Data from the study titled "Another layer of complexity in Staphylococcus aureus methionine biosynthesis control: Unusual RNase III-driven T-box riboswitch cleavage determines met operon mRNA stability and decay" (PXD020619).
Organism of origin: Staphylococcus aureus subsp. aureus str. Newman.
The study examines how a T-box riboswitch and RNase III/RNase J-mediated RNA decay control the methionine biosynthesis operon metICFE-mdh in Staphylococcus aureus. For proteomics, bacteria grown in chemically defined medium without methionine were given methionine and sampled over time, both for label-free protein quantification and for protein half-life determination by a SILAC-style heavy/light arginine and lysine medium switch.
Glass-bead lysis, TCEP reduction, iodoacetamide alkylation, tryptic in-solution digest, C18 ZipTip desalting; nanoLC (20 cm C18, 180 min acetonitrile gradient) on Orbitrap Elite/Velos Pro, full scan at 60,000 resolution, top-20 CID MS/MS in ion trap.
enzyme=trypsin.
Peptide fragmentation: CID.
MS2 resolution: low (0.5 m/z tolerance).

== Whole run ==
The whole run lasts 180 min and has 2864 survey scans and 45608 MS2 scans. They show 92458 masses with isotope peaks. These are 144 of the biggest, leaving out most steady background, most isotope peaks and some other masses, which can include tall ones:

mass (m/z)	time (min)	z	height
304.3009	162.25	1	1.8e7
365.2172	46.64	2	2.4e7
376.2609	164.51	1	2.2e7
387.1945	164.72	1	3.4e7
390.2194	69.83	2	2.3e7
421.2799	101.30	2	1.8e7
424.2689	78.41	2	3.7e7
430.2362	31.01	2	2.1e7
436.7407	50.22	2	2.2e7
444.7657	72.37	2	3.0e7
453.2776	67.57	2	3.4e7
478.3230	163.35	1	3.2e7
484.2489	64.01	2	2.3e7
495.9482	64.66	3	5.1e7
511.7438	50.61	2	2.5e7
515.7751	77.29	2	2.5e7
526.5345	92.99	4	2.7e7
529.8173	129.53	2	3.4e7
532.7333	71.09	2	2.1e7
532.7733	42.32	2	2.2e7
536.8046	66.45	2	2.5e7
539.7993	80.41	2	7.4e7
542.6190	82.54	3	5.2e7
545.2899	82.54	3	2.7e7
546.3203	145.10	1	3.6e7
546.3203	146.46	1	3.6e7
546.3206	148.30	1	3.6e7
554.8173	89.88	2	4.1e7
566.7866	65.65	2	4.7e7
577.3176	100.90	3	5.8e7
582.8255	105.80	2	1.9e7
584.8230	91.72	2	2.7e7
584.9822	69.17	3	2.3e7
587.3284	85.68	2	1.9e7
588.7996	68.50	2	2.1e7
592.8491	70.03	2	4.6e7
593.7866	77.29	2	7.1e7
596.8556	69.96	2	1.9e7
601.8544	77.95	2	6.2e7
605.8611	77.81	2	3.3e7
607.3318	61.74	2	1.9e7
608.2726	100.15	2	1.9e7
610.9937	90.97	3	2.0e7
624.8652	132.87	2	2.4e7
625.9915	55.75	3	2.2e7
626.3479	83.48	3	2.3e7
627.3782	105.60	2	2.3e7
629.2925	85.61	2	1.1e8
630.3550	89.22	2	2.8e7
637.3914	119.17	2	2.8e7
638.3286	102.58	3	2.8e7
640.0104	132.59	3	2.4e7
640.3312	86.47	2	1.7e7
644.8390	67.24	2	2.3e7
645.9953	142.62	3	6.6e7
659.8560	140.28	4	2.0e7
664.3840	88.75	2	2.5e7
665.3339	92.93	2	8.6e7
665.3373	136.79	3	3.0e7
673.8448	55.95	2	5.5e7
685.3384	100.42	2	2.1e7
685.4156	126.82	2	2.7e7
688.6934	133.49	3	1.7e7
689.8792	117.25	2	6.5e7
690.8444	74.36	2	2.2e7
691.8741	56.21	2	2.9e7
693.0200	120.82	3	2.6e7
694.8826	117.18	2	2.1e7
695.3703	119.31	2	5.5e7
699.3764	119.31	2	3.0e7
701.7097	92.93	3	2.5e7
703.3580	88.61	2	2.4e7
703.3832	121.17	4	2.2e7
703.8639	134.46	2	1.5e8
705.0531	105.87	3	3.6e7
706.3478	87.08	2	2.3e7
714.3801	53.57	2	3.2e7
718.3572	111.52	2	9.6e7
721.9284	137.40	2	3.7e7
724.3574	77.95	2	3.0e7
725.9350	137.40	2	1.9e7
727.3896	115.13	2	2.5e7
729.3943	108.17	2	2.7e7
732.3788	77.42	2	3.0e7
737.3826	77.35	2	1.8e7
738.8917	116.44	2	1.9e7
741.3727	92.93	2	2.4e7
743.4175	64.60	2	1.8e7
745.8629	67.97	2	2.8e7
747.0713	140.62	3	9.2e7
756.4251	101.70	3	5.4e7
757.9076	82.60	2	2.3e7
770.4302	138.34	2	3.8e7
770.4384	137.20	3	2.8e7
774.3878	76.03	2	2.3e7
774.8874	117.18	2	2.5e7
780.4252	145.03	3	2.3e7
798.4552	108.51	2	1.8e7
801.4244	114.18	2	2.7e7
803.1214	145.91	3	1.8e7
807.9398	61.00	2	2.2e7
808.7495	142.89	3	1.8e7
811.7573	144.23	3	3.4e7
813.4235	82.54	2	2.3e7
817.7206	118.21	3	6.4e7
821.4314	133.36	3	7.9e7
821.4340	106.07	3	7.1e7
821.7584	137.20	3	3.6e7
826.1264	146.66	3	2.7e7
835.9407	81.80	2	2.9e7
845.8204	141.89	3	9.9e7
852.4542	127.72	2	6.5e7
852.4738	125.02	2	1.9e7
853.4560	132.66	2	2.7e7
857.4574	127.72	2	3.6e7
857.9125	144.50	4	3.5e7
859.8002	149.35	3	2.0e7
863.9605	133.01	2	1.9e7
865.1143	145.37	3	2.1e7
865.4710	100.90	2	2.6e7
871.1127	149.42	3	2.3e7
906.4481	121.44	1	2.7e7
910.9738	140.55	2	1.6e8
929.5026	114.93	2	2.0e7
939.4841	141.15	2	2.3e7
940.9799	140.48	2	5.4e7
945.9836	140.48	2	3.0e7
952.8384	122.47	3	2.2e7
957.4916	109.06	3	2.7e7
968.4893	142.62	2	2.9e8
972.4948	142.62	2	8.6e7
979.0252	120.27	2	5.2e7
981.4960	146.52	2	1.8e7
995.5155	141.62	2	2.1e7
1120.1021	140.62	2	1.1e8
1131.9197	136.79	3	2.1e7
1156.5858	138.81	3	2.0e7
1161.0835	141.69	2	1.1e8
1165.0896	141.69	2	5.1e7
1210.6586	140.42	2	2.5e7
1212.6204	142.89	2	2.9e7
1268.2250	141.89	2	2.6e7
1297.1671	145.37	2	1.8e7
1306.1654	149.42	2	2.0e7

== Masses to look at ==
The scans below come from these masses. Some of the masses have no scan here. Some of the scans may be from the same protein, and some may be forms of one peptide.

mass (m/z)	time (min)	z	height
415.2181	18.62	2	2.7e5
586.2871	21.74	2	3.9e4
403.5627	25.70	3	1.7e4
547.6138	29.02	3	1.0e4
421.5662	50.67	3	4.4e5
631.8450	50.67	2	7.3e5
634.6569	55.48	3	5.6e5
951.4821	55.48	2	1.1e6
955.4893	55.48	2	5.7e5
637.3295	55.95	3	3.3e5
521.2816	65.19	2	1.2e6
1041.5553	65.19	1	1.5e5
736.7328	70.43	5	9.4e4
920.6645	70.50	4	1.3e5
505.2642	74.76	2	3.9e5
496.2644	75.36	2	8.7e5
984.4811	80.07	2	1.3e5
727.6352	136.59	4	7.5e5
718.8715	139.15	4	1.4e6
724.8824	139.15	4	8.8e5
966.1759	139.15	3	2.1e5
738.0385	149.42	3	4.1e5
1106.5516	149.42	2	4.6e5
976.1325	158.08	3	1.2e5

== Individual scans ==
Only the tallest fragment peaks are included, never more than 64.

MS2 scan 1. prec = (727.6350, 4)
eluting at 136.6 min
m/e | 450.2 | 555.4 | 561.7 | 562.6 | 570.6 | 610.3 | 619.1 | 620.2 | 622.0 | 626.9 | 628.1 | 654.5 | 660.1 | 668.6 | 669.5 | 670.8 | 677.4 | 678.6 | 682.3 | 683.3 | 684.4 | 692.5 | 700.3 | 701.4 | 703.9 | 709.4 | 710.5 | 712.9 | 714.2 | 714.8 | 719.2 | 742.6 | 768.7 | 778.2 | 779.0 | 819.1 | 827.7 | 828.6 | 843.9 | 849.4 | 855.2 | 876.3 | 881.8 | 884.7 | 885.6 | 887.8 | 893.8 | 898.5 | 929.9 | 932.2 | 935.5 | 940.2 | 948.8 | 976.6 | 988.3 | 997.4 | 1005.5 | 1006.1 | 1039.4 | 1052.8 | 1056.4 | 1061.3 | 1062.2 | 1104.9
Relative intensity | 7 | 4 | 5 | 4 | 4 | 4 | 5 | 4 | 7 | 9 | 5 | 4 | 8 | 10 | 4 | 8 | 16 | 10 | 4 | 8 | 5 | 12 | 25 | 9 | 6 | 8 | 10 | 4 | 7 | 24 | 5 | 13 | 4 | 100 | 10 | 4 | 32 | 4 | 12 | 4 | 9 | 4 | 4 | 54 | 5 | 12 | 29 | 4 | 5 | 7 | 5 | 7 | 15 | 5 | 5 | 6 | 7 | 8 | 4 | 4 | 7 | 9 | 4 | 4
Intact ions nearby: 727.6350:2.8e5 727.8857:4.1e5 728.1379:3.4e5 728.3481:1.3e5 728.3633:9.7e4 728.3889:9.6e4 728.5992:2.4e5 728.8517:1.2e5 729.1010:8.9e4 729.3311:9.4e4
Interpretation: NDDKNLPTNQNVAQLVEDLRLEIQK
ID confidence: 0.99
From: Uncharacterized protein SAV0385 (SAV0385, P60854)
Assigned peaks: y13²⁺ = 778.2 | y15²⁺ = 884.7 | y14²⁺ = 827.7 | y23³⁺ = 893.8 | b6 = 700.3 | b12²⁺ = 677.4 | y16²⁺ = 948.8 | y12²⁺ = 742.6 | b6 13C = 701.4 | y22³⁺ = 855.2 | b6-NH3 = 683.3 | b6-NH3 13C = 684.4 | b13²⁺ = 712.9 | b8 = 898.5 | b6-H2O = 682.3

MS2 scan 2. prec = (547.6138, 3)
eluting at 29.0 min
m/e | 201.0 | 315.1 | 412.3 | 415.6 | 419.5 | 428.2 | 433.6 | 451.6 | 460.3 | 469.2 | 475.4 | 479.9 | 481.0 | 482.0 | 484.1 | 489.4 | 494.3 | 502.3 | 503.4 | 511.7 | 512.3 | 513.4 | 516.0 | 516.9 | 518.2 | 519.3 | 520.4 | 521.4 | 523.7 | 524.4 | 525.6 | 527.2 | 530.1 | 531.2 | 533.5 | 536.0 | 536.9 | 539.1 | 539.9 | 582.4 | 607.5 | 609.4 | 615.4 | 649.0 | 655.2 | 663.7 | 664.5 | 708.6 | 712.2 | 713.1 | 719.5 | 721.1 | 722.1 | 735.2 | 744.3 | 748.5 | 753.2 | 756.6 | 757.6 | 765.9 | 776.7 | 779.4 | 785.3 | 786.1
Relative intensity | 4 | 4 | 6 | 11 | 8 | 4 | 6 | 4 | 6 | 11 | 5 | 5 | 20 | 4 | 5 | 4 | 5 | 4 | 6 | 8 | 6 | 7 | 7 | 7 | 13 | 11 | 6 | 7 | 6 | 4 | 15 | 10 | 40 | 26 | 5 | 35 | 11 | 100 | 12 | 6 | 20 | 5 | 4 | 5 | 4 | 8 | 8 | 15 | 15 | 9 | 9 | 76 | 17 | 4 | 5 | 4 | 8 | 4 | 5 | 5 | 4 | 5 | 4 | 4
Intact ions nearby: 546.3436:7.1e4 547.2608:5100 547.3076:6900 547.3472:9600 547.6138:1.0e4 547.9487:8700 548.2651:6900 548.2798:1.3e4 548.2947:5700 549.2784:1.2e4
Interpretation: AENIK(+8.01)TEQHYYTK(+8.01)
ID confidence: 0.99
From: Uncharacterized protein (NWMN_0996, A0A0H3K815)
Assigned peaks: y8²⁺ = 539.1 | y11²⁺ = 721.1 | b9²⁺ = 530.1 | y11³⁺ = 481.0 | y9²⁺ = 607.5 | y5 = 719.5 | y10²⁺ = 663.7 | y4 = 582.4 | b2 = 201.0 | b3 = 315.1 | b4 = 428.2

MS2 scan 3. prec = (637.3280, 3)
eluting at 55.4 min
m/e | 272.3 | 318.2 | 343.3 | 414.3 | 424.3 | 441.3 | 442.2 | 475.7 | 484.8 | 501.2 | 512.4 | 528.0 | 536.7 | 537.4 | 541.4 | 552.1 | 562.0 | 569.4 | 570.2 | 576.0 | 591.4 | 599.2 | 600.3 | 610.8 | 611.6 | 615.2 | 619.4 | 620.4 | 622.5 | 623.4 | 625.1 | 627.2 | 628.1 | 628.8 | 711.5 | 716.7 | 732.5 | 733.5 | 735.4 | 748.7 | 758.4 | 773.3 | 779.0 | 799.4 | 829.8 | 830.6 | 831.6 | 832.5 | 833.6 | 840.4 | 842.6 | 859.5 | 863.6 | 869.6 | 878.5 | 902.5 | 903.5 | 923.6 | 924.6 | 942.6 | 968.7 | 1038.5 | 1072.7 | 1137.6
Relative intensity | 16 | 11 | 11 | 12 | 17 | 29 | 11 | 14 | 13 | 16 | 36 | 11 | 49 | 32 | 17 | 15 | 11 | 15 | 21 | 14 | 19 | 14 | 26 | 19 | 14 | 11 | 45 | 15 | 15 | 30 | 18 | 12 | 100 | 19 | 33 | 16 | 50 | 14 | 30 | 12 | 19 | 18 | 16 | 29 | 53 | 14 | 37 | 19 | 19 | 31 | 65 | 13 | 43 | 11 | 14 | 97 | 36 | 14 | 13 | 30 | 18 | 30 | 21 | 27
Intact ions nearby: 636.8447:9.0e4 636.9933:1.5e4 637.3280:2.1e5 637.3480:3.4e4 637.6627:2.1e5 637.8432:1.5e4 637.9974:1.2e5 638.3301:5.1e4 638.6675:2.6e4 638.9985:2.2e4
Interpretation: AIQTSQEAIQEAQASQAK(+8.01)
ID confidence: 0.99
From: Uncharacterized protein SAV0385 (SAV0385, P60854)
Assigned peaks: y16²⁺ = 863.6 | y5 = 512.4 | y7 = 711.5 | y8 = 840.4 | b9 = 942.6 | b14²⁺ = 735.4 | y15²⁺ = 799.4 | y4 = 441.3 | b11²⁺ = 600.3 | b7 = 758.4 | b11-H2O²⁺ = 591.4 | y9 = 968.7 | y10²⁺ = 541.4 | y4-NH3 = 424.3 | b15²⁺ = 779.0 | b5 = 501.2 | b17²⁺ = 878.5 | y9²⁺ = 484.8 | b4 = 414.3 | b17-H2O²⁺ = 869.6 | y4 13C = 442.2

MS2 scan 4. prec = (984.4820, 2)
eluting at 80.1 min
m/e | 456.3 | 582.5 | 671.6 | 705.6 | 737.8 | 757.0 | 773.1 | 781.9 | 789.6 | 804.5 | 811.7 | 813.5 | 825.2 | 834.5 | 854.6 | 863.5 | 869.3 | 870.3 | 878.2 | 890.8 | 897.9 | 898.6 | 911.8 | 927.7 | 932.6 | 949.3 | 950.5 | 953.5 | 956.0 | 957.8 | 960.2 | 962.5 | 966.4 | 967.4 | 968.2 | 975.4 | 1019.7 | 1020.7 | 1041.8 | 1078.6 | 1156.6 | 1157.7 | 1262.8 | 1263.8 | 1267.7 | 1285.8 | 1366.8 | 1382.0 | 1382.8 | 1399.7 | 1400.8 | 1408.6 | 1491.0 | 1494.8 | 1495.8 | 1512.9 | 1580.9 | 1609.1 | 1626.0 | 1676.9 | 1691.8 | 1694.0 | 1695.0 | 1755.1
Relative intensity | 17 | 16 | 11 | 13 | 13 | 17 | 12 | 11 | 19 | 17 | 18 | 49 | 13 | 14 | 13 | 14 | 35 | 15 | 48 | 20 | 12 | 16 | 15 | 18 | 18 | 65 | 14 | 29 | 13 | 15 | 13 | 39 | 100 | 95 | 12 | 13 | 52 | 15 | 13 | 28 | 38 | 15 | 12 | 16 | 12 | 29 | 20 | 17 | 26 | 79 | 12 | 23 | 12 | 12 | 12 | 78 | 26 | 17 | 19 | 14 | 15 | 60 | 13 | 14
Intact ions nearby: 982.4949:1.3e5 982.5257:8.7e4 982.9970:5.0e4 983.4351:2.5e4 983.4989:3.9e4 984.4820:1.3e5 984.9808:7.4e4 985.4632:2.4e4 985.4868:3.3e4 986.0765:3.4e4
Interpretation: NVEILNEDETTQTALQK plus a sodium ion in place of a proton (+21.982 Da), site not determined
ID confidence: 0.90
From: Large ribosomal subunit protein bL17 (rplQ, A6QJ65)
Assigned peaks: y12 = 1399.7 | y13 = 1512.9 | b15 = 1694.0 | y9 = 1019.7 | y14²⁺ = 813.5 | y15²⁺ = 878.2 | y15-H2O²⁺ = 869.3 | y11 = 1285.8 | b9 = 1078.6 | b14 = 1580.9 | y12-NH3 = 1382.8 | y8 = 890.8 | y14 = 1626.0 | y7 = 789.6 | b8-NH3 = 932.6 | y16²⁺ = 927.7 | b4 = 456.3 | y13²⁺ = 757.0 | b11-NH3 = 1263.8 | y9 13C = 1020.7 | b7 = 834.5 | b15-NH3 = 1676.9 | y15 = 1755.1 | b15 13C = 1695.0 | y13-H2O = 1494.8 | y12 13C = 1400.8 | y11-H2O = 1267.7 | b11-H2O = 1262.8 | y6-NH3 = 671.6

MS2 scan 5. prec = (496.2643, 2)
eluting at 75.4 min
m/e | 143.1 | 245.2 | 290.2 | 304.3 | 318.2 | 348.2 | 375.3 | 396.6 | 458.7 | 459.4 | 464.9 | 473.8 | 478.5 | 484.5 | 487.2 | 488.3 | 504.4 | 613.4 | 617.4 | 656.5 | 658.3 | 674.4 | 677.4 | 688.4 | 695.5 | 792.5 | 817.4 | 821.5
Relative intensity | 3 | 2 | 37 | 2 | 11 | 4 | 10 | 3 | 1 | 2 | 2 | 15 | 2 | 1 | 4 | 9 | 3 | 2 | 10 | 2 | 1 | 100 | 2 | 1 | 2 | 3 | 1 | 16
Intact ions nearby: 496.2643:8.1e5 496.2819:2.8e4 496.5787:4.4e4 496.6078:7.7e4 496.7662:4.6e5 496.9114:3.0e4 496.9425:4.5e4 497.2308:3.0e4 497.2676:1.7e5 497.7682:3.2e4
Interpretation: (+57.02)-LFGEIAER
ID confidence: 0.80
Competing matches: another sequence or form (0.20)
From: Large ribosomal subunit protein bL17 (rplQ, A6QJ65), if the peptide is right
Assigned peaks: y6 = 674.4 | a2 = 290.2 | y7 = 821.5 | b2 = 318.2 | y3 or b3 = 375.3 | y5 or b5 = 617.4 | y4 = 488.3 | b4 = 504.4 | a1 = 143.1 | y2 = 304.3 | y6-H2O = 656.5 | b6 = 688.4 | b7 = 817.4

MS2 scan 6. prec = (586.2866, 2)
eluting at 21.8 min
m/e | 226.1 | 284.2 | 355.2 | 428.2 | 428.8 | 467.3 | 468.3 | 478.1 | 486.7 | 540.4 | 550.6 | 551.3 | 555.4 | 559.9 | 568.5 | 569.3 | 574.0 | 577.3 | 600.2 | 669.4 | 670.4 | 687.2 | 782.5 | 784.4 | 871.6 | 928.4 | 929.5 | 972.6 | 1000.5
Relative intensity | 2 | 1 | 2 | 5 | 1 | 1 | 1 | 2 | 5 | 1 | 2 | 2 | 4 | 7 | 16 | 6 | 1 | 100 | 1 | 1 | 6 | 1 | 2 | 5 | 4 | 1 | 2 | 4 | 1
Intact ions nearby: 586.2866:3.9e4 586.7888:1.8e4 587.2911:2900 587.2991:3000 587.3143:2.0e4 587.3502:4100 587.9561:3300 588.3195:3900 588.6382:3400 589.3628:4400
Interpretation: QATSNDSLEAK(+8.01)
ID confidence: 0.99
From: Uncharacterized protein SAV0385 (SAV0385, P60854)
Assigned peaks: parent-H2O²⁺ = 577.3 | y6 = 670.4 | y9²⁺ = 486.7 | y7 = 784.4 | y9 = 972.6 | y5 = 555.4 | y8 = 871.6 | y3 = 355.2 | b9-NH3 = 929.5 | y2 = 226.1 | b6-NH3 = 600.2 | b9-H2O = 928.4 | y4 = 468.3 | b3-NH3 = 284.2 | b10-NH3 = 1000.5

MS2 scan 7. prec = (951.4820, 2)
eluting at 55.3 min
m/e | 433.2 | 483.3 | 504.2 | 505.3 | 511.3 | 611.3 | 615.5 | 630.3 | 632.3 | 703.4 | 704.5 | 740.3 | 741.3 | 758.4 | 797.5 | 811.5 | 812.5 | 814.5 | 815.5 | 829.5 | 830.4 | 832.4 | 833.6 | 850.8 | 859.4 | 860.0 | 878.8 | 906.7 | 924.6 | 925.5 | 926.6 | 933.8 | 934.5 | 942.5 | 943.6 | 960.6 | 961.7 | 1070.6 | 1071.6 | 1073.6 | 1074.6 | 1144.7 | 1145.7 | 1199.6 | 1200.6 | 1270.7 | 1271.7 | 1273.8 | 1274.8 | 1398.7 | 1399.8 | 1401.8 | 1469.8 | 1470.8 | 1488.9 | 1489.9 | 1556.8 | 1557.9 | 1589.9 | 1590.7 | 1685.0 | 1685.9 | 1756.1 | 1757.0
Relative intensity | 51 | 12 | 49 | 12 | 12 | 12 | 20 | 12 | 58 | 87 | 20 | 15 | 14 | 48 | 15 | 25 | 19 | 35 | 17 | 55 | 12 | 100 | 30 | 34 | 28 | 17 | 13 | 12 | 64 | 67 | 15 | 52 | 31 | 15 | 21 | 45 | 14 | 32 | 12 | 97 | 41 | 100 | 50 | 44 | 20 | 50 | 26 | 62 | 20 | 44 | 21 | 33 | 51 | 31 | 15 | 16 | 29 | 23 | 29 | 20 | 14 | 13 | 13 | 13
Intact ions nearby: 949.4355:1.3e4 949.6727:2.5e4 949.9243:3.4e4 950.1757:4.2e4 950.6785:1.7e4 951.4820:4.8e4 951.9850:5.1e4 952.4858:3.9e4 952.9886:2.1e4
Compared with scan 3, the neutral mass is about 8.01 Da lighter. Shared peaks include scan 3's b7. Shifted by that mass: that scan's y4 to 433.2, y5 to 504.2, y7 to 703.4, y8 to 832.4, y9 to 960.6.
Interpretation: AIQTSQEAIQEAQASQAK
ID confidence: 0.99
From: Uncharacterized protein SAV0385 (SAV0385, P60854)
Assigned peaks: y11 = 1144.7 | y8 = 832.4 | y10 = 1073.6 | y7 = 703.4 | b9-NH3 = 925.5 | b9-H2O = 924.6 | y12 = 1273.8 | y6 = 632.3 | b8 = 829.5 | y4 = 433.2 | b14 = 1469.8 | b12 = 1270.7 | y11 13C = 1145.7 | y5 = 504.2 | b7 = 758.4 | y9 = 960.6 | b11 = 1199.6 | b13 = 1398.7 | y10 13C = 1074.6 | y13 = 1401.8 | b10 = 1070.6 | b14 13C = 1470.8 | y8 13C = 833.6 | y15 = 1589.9 | b15 = 1556.8 | y16²⁺ = 859.4 | b12 13C = 1271.7 | b8-H2O = 811.5 | b15 13C = 1557.9 | b13 13C = 1399.8 | y12 13C = 1274.8 | y15 13C = 1590.7 | y7 13C = 704.5 | b11 13C = 1200.6 | y14 13C = 1489.9 | b7-H2O = 740.3 | y14 = 1488.9 | b9-NH3 13C = 926.6 | y9 13C = 961.7 | b16 = 1685.0 | b16 13C = 1685.9 | b5-H2O = 483.3 | b10 13C = 1071.6 | b8 13C = 830.4 | b6-H2O = 611.3 | y5 13C = 505.3

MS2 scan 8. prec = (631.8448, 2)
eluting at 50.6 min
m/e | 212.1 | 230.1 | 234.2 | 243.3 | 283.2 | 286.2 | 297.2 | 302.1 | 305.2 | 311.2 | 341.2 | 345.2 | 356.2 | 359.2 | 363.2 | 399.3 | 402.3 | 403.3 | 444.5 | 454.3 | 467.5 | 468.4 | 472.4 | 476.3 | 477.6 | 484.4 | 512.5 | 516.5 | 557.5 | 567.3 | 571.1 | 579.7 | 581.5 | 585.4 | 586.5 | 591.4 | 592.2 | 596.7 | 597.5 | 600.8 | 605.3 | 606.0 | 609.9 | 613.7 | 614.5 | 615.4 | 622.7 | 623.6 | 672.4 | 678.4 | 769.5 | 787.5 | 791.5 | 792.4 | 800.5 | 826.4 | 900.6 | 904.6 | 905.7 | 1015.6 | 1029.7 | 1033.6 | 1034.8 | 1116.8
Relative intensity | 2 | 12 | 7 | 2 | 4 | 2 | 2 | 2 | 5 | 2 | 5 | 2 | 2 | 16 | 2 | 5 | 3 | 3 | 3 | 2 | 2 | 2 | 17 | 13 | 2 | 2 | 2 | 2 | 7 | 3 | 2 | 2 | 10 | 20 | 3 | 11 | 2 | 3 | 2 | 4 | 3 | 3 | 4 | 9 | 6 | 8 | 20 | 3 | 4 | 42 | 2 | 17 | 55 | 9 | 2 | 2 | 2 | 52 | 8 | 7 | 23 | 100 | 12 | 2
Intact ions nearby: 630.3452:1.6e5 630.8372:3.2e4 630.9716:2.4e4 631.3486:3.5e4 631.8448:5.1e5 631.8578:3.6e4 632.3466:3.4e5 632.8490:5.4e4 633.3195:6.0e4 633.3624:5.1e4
Interpretation: TKEIISDIESK
ID confidence: 0.99
From: Uncharacterized protein (NWMN_1861, A0A0H3K9B0)
Assigned peaks: y9 = 1033.6 | y7 = 791.5 | y8 = 904.6 | y6 = 678.4 | b9 = 1029.7 | b5 = 585.4 | parent-H2O²⁺ = 622.7 | b4 = 472.4 | b7 = 787.5 | b3 = 359.2 | y4 = 476.3 | b2 = 230.1 | y9 13C = 1034.8 | y5 = 591.4 | y10²⁺ = 581.5 | y7 13C = 792.4 | y8 13C = 905.7 | y2 = 234.2 | y9-H2O = 1015.6 | a5 = 557.5 | b3-H2O = 341.2 | b6 = 672.4 | b5 13C = 586.5 | y3-H2O = 345.2 | b8 = 900.6 | y5 13C = 592.2 | b7-H2O = 769.5 | b4-H2O = 454.3

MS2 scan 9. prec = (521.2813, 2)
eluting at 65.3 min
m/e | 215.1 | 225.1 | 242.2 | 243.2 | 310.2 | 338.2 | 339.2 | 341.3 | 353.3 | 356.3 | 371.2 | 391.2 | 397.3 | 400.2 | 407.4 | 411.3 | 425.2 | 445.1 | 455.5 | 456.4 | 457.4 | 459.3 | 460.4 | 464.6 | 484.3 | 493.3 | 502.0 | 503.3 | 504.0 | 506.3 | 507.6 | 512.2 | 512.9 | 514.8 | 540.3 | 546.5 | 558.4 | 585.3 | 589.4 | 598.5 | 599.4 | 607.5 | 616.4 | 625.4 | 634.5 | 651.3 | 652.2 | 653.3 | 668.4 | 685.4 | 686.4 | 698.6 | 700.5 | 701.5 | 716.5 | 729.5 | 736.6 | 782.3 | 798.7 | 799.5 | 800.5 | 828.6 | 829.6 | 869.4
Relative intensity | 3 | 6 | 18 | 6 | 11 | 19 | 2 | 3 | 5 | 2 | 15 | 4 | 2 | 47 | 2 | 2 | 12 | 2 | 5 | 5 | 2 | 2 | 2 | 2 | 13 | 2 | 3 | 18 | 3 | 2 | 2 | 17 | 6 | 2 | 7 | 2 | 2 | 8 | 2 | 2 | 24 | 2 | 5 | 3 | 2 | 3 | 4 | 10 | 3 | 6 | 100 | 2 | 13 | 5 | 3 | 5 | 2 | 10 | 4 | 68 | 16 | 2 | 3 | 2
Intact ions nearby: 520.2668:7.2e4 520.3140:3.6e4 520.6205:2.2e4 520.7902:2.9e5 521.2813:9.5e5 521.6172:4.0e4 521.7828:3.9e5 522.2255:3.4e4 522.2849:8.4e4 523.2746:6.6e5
Interpretation: EIISDIESK(+8.01)
ID confidence: 0.99
From: Uncharacterized protein (NWMN_1861, A0A0H3K9B0)
Assigned peaks: y6 = 686.4 | y7 = 799.5 | y7²⁺ = 400.2 | y5 = 599.4 | b3-H2O = 338.2 | y2 = 242.2 | parent-H2O²⁺ = 512.2 | y3 = 371.2 | y4 = 484.3 | b4-H2O = 425.2 | b6-H2O = 653.3 | b5-H2O = 540.3 | y3-H2O = 353.3 | a2 = 215.1 | y6-H2O = 668.4 | b3 = 356.3 | b8-H2O = 869.4

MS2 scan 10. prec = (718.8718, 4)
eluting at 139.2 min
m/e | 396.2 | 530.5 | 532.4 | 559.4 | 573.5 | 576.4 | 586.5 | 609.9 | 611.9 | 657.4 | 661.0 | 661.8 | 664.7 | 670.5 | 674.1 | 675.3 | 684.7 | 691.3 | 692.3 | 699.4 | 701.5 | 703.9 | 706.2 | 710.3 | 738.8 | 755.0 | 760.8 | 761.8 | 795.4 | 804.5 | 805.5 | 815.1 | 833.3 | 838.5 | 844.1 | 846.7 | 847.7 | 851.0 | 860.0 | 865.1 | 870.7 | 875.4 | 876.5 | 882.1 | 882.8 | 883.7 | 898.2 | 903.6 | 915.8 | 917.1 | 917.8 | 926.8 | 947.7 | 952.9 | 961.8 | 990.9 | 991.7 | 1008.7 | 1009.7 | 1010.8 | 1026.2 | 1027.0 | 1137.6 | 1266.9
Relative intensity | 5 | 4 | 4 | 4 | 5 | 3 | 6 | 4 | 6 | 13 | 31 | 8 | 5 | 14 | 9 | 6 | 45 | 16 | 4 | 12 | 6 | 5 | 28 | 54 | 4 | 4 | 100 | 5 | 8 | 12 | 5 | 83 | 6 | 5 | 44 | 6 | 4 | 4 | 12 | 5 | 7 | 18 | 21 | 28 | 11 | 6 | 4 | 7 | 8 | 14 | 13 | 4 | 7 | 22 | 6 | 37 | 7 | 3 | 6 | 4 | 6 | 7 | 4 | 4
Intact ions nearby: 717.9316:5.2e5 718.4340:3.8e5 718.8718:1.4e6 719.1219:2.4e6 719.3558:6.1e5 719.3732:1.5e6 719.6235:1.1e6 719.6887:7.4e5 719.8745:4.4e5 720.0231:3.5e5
Interpretation: QTNSYDLAFDELEKEKDFLQVIVK
ID confidence: 0.99
From: Uncharacterized protein SAV0385 (SAV0385, P60854)
Assigned peaks: y19³⁺ = 760.8 | y20³⁺ = 815.1 | y17³⁺ = 684.7 | y21³⁺ = 844.1 | y16²⁺ = 990.9 | y16³⁺ = 661.0 | y22³⁺ = 882.1 | b8-H2O = 875.4 | b6-H2O = 691.3 | y15²⁺ = 917.1 | y6 or b12²⁺ = 699.4 | y11²⁺ = 674.1 | y23³⁺ = 915.8 | y5 = 586.5 | y8 = 961.8 | y17²⁺ = 1026.2 | y7 = 846.7

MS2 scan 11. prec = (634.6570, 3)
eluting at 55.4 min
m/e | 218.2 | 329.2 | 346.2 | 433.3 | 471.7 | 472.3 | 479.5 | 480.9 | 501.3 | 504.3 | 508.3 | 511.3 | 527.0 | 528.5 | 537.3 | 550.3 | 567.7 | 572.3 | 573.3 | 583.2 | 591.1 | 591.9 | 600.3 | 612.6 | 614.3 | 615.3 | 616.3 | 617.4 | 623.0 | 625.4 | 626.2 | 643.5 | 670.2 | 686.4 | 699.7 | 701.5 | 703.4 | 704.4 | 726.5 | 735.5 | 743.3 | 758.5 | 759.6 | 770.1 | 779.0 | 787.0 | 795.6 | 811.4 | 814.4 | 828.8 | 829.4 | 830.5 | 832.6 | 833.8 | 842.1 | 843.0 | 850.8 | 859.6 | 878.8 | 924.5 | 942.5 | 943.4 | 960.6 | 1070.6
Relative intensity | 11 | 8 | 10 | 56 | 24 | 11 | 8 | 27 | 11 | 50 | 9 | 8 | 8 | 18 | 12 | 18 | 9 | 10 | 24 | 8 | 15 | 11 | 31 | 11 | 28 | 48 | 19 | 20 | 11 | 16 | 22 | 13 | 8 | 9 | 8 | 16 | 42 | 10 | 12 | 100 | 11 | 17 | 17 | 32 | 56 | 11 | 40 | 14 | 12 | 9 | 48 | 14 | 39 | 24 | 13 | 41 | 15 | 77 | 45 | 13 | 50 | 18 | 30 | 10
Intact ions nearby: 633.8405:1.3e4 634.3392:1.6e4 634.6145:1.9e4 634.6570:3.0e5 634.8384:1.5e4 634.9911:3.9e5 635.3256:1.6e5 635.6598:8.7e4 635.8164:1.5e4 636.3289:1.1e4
Same neutral mass as scan 7, at another charge and at about the same time. Recurring here: that scan's b8, b10, y4, y5, y7, y8, y9 and y16²⁺.
Interpretation: AIQTSQEAIQEAQASQAK
ID confidence: 0.99
From: Uncharacterized protein SAV0385 (SAV0385, P60854)
Assigned peaks: b14²⁺ = 735.5 | y16²⁺ = 859.6 | b15²⁺ = 779.0 | y4 = 433.3 | y5 = 504.3 | b9 = 942.5 | y6-NH3 = 615.3 | b8 = 829.4 | b17²⁺ = 878.8 | y7 = 703.4 | b16²⁺ = 843.0 | y15²⁺ = 795.6 | y8 = 832.6 | b15-H2O²⁺ = 770.1 | b11²⁺ = 600.3 | y9 = 960.6 | y6-H2O = 614.3 | y9²⁺ = 480.9 | b9²⁺ or y9-H2O²⁺ = 471.7 | y11²⁺ = 573.3 | y6-NH3 13C = 616.3 | b9 13C = 943.4 | b7 = 758.5 | y13²⁺ = 701.5 | b8-H2O = 811.4 | b8 13C = 830.5 | b9-H2O = 924.5 | y8-H2O = 814.4 | b14-H2O²⁺ = 726.5 | y10²⁺ = 537.3 | b5 = 501.3 | y2 = 218.2 | y3 = 346.2 | b10 = 1070.6 | y7 13C = 704.4 | y7-NH3 = 686.4 | y3-NH3 = 329.2 | b10-H2O²⁺ = 527.0

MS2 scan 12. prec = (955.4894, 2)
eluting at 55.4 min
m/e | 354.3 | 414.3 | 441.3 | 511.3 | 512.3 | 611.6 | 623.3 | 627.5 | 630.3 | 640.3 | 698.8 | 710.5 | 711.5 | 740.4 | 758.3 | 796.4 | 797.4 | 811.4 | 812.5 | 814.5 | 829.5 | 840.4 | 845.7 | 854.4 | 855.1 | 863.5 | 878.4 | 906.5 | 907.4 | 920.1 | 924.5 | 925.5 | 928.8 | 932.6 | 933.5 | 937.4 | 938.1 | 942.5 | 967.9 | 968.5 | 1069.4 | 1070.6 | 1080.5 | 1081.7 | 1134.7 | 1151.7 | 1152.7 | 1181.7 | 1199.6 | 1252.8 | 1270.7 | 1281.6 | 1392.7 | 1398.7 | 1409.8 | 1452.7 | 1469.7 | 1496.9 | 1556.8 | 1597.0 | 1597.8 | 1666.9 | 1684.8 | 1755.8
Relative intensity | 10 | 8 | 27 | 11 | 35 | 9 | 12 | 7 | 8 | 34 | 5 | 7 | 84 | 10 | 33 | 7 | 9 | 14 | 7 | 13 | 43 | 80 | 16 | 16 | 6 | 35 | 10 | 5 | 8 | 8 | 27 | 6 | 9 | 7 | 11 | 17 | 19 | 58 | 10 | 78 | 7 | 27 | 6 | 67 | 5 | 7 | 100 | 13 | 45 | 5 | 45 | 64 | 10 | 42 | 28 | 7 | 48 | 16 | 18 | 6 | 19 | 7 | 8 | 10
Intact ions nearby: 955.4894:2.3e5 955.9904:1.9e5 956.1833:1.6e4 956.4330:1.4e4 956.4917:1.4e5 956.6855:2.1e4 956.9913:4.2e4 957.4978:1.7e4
The same neutral mass as scan 3, in a different charge state and at about the same time. The peaks in common include that scan's b7, b9, y4, y5, y7, y8, y9 and y16²⁺.
Interpretation: AIQTSQEAIQEAQASQAK(+8.01)
ID confidence: 0.99
From: Uncharacterized protein SAV0385 (SAV0385, P60854)
Assigned peaks: y11 = 1152.7 | y7 = 711.5 | y8 = 840.4 | y9 = 968.5 | y10 = 1081.7 | y12 = 1281.6 | b9 = 942.5 | b14 = 1469.7 | b11 = 1199.6 | b12 = 1270.7 | b8 = 829.5 | b13 = 1398.7 | y5 = 512.3 | y16²⁺ = 863.5 | y6 = 640.3 | b7 = 758.3 | y13 = 1409.8 | b10 = 1070.6 | b9-H2O = 924.5 | y4 = 441.3 | y15 = 1597.8 | b15 = 1556.8 | y14 = 1496.9 | b8-H2O = 811.4 | b11-H2O = 1181.7 | y6-NH3 = 623.3 | y3 = 354.3 | b17 = 1755.8 | y13-NH3 = 1392.7 | b7-H2O = 740.4 | b16 = 1684.8 | y17²⁺ = 920.1 | b4 = 414.3 | b16-H2O = 1666.9 | b14-NH3 = 1452.7 | y11-H2O = 1134.7

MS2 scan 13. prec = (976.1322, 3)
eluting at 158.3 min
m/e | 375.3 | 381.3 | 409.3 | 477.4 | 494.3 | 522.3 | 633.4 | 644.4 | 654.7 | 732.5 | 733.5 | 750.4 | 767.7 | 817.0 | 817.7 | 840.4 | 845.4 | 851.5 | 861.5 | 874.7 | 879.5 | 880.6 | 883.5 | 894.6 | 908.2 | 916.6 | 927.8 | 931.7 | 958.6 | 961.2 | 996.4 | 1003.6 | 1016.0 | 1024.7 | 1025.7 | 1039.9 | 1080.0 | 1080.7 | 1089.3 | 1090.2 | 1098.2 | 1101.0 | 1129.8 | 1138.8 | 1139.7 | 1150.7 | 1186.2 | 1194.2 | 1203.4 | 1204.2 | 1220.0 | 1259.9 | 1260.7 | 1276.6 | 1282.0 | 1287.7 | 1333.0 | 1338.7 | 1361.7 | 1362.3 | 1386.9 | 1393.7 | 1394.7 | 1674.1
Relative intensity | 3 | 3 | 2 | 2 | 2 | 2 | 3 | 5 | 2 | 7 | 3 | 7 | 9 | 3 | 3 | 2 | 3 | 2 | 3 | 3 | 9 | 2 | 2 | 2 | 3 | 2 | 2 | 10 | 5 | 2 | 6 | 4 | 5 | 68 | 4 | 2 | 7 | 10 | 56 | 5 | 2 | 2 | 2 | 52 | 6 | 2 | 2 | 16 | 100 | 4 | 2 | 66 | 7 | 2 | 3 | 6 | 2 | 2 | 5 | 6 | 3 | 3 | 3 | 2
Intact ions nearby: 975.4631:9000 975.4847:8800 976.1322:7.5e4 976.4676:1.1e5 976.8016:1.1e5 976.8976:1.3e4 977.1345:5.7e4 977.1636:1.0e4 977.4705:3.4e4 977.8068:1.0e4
Interpretation: not identified

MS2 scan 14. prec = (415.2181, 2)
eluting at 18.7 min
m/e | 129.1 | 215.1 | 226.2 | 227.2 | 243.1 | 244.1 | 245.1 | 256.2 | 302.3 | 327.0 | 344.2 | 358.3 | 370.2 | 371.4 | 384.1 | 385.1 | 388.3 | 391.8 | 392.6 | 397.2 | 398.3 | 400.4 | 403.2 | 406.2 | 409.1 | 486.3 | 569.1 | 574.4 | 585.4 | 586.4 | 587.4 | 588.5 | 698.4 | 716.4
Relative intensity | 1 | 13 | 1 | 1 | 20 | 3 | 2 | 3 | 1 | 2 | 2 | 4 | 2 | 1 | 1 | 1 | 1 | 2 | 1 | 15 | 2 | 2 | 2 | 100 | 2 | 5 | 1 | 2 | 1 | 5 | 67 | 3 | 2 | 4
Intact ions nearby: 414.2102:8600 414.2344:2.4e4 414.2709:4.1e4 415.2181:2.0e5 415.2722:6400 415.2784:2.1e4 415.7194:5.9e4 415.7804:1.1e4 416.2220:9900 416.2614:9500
Interpretation: IETTEAR(+10.01)
ID confidence: 0.99
From: Large ribosomal subunit protein bL17 (rplQ, A6QJ65)
Assigned peaks: parent-H2O²⁺ = 406.2 | y5 = 587.4 | b2 = 243.1 | a2 = 215.1 | y4 = 486.3 | y6 = 716.4 | y5 13C = 588.5 | y2 = 256.2 | b3 = 344.2

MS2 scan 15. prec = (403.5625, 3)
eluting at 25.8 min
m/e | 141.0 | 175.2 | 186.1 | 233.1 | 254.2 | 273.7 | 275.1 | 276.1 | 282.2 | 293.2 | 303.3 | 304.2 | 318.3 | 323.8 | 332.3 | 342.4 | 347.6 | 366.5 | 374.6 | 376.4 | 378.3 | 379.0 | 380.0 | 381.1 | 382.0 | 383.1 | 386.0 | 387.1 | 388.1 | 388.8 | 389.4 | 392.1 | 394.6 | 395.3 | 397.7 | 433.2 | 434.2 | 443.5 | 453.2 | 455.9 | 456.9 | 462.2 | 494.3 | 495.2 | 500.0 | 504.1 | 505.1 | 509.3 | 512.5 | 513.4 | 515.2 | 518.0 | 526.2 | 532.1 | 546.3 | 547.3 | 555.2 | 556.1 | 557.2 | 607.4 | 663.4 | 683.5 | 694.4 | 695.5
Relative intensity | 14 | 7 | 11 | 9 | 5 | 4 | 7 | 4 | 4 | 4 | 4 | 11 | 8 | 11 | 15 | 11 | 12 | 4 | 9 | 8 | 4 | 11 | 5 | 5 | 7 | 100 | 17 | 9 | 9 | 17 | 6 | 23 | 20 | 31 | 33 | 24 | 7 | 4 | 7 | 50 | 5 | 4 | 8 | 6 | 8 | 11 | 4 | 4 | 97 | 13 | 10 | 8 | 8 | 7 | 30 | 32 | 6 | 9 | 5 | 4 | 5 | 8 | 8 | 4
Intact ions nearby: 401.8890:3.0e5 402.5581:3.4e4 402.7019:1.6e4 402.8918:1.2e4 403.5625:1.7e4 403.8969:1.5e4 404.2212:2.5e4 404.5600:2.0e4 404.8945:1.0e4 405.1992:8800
Interpretation: (+57.02)-KIVQHLEER
ID confidence: 0.80
Competing matches: K(+57.02)IVQHLEER (0.10)
The doubt is over which residue is modified.
From: Uncharacterized protein SAV0385 (SAV0385, P60854)
Assigned peaks (top candidate): y8²⁺ = 512.5 | y7²⁺ = 455.9 | parent-H2O³⁺ = 397.7 | y4 = 546.3 | y3 = 433.2 | b6²⁺ = 388.8 | b5²⁺ = 332.3 | y5²⁺ = 342.4 | y2 = 304.2 | b1 = 186.1 | b8²⁺ = 518.0 | y5 = 683.5 | b4 = 526.2 | y1 = 175.2 | y3 13C = 434.2 | b5 = 663.4 | b2-NH3 = 282.2 | y4²⁺ = 273.7

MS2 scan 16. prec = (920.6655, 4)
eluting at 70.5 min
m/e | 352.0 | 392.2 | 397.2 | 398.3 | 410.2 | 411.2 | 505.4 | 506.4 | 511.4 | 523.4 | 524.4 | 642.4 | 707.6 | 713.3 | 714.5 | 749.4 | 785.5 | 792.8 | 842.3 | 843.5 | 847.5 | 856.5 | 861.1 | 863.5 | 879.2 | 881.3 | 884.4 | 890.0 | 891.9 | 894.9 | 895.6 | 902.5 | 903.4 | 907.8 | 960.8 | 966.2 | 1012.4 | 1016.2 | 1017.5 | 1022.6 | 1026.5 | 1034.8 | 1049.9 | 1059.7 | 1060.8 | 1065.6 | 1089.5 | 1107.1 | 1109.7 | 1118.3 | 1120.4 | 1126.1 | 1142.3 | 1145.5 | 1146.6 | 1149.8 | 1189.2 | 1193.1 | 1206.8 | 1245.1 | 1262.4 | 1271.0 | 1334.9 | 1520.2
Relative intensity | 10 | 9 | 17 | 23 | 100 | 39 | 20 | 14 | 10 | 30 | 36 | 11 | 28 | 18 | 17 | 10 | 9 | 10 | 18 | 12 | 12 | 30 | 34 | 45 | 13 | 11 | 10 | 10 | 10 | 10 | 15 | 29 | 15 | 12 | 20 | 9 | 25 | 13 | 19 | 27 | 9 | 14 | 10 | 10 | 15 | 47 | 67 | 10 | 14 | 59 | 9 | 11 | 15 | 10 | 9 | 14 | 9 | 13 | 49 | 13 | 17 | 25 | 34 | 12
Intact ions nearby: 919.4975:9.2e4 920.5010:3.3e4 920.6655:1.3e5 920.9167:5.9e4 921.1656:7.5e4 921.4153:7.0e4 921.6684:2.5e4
Interpretation: NDNAAETSNKEATVDAEAQHDAEQQVAEAHAEASK
ID confidence: 0.95
From: a variant or close relative of Uncharacterized protein SAV0385 (SAV0385, P60854)
Assigned peaks: y31³⁺ = 1089.5 | y21²⁺ = 1118.3 | b23²⁺ = 1206.8 | y30³⁺ = 1065.6 | b25²⁺ = 1334.9 | y16²⁺ = 861.1 | b10²⁺ = 523.4 | y20³⁺ = 707.6 | y29³⁺ = 1022.6 | y10 = 1012.4 | b24²⁺ = 1271.0 | y5 = 505.4 | y18²⁺ = 960.8 | y7 = 713.3 | y8 = 842.3 | y20²⁺ = 1060.8 | b22²⁺ = 1142.3 | y25³⁺ = 879.2 | b24³⁺ = 847.5 | y8 13C = 843.5 | b32³⁺ = 1126.1 | y6 = 642.4 | b17²⁺ = 881.3

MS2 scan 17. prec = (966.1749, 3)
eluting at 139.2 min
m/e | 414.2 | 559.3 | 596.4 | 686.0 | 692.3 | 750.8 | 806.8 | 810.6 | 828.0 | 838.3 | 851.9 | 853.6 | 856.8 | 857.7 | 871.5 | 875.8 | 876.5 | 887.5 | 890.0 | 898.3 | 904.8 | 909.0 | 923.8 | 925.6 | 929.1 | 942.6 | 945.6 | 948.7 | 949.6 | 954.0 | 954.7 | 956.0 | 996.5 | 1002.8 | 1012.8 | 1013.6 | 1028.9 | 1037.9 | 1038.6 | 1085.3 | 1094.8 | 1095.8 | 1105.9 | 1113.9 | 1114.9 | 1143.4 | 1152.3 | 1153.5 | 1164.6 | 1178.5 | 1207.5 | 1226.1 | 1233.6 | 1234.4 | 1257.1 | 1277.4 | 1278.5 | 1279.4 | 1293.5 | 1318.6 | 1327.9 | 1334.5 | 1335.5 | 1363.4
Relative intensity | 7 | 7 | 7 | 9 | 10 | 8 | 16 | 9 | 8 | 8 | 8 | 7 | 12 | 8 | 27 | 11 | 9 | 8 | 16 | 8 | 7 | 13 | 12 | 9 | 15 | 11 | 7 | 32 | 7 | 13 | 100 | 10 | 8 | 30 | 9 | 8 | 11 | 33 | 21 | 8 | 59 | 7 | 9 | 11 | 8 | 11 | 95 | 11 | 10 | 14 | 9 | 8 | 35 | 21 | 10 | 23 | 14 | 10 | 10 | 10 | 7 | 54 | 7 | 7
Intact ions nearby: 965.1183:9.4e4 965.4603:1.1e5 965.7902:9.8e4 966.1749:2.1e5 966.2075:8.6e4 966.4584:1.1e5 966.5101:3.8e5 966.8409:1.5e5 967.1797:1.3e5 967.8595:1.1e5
Relative to scan 10, the neutral mass is about 24.04 Da heavier. Moved by the same mass, divided by the ion's charge: that scan's y11²⁺ to 686.0, y15²⁺ to 929.1, y16²⁺ to 1002.8, y17²⁺ to 1037.9, y21³⁺ to 851.9.
Interpretation: QTNSYDLAFDELEK(+8.01)EK(+8.01)DFLQVIVK(+8.01)
ID confidence: 0.99
From: Uncharacterized protein SAV0385 (SAV0385, P60854)
Assigned peaks: y19²⁺ or b19²⁺ = 1152.3 | y18²⁺ = 1094.8 | y22²⁺ = 1334.5 | y20²⁺ = 1233.6 | y17²⁺ = 1037.9 | y16²⁺ = 1002.8 | y14²⁺ = 871.5 | y21²⁺ = 1277.4 | y22³⁺ = 890.0 | y15²⁺ = 929.1 | y23³⁺ = 923.8 | y9 = 1105.9 | y11²⁺ = 686.0 | y21³⁺ = 851.9 | y12²⁺ = 750.8 | b15-H2O²⁺ = 887.5 | b4-NH3 = 414.2

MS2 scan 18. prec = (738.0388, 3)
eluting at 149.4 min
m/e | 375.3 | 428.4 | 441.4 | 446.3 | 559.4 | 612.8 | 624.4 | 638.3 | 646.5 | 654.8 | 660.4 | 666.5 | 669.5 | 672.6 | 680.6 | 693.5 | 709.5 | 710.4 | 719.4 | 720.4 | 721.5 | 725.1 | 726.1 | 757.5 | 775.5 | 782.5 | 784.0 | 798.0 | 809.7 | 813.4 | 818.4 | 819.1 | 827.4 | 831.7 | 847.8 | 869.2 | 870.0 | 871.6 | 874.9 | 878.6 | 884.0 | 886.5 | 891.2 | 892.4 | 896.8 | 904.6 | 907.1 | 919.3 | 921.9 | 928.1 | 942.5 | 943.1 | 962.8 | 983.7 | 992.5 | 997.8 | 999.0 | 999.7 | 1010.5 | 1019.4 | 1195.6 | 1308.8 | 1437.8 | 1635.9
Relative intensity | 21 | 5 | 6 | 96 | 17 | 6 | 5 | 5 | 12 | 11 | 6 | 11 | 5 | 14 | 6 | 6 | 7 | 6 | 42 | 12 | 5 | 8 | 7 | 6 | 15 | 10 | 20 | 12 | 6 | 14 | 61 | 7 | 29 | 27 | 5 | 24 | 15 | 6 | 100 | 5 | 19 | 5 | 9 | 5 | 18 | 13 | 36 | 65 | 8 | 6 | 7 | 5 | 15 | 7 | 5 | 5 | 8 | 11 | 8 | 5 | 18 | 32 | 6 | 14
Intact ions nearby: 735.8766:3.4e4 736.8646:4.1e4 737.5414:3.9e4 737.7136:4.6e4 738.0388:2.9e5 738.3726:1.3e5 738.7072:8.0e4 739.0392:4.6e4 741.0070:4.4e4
Interpretation: (+42.01)-SVEIESIEHELEESIASLR
ID confidence: 0.99
From: Peroxide-responsive repressor PerR (perR, Q9RQL3)
Assigned peaks: b15-H2O²⁺ = 874.9 | y4 = 446.3 | b16²⁺ or y16-H2O²⁺ = 919.3 | b14-H2O²⁺ = 818.4 | b12²⁺ = 719.4 | b11 = 1308.8 | b14²⁺ = 827.4 | y3 = 375.3 | b13²⁺ = 784.0 | b15²⁺ = 884.0 | b10 = 1195.6 | y5 = 559.4 | y7 = 775.5 | b17²⁺ = 962.8 | b14-H2O = 1635.9 | y8 = 904.6 | y6 = 646.5 | y14-H2O²⁺ = 798.0 | y9-H2O = 999.7 | b11²⁺ = 654.8 | b7-H2O = 782.5 | y17-H2O²⁺ = 983.7 | y16²⁺ = 928.1 | b12 = 1437.8 | y15²⁺ = 871.6 | y7-H2O = 757.5 | y4-H2O = 428.4 | b6-H2O = 669.5 | y17²⁺ = 992.5 | y8-H2O = 886.5

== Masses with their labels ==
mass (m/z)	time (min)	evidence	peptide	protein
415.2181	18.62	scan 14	IETTEAR(+10.01)	rplQ
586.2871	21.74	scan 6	QATSNDSLEAK(+8.01)	SAV0385
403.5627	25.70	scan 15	(+57.02)-KIVQHLEER (site uncertain)	SAV0385
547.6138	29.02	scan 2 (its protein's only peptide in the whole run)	AENIK(+8.01)TEQHYYTK(+8.01)	Uncharacterized protein (A0A0H3K815) (rests on one peptide)
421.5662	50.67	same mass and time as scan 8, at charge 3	TKEIISDIESK	Uncharacterized protein (A0A0H3K9B0)
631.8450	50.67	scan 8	TKEIISDIESK	Uncharacterized protein (A0A0H3K9B0)
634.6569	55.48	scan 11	AIQTSQEAIQEAQASQAK	SAV0385
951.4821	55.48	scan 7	AIQTSQEAIQEAQASQAK	SAV0385
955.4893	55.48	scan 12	AIQTSQEAIQEAQASQAK(+8.01)	SAV0385
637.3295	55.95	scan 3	AIQTSQEAIQEAQASQAK(+8.01)	SAV0385
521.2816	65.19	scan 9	EIISDIESK(+8.01)	Uncharacterized protein (A0A0H3K9B0)
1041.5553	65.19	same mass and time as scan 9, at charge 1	EIISDIESK(+8.01)	Uncharacterized protein (A0A0H3K9B0)
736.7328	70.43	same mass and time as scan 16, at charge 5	NDNAAETSNKEATVDAEAQHDAEQQVAEAHAEASK	a variant or close relative of SAV0385
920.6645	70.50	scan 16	NDNAAETSNKEATVDAEAQHDAEQQVAEAHAEASK	a variant or close relative of SAV0385
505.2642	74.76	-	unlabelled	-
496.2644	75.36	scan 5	(+57.02)-LFGEIAER (uncertain)	rplQ, if the peptide is right
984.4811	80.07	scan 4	NVEILNEDETTQTALQK plus a sodium ion in place of a proton (+21.982 Da), site not determined	rplQ
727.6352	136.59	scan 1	NDDKNLPTNQNVAQLVEDLRLEIQK	SAV0385
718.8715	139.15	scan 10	QTNSYDLAFDELEKEKDFLQVIVK	SAV0385
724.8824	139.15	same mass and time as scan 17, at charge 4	QTNSYDLAFDELEK(+8.01)EK(+8.01)DFLQVIVK(+8.01)	SAV0385
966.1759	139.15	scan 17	QTNSYDLAFDELEK(+8.01)EK(+8.01)DFLQVIVK(+8.01)	SAV0385
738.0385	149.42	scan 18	(+42.01)-SVEIESIEHELEESIASLR	perR
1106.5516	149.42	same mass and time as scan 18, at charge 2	(+42.01)-SVEIESIEHELEESIASLR	perR
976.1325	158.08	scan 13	unlabelled	-

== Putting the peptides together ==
- Scans 1, 3, 6, 7, 10, 11, 12, 15, 16 and 17: 6 peptides of Uncharacterized protein SAV0385 (SAV0385, P60854) or of its close relatives.
- Scans 4 and 14: 2 peptides of Large ribosomal subunit protein bL17 (rplQ, A6QJ65). These scans cover residues 30-36 and 68-84 of its 122 residues. Scan 5 may belong here too.
- Scans 8 and 9: 2 peptides of Uncharacterized protein (NWMN_1861, A0A0H3K9B0). These scans cover residues 45-55 of its 57 residues.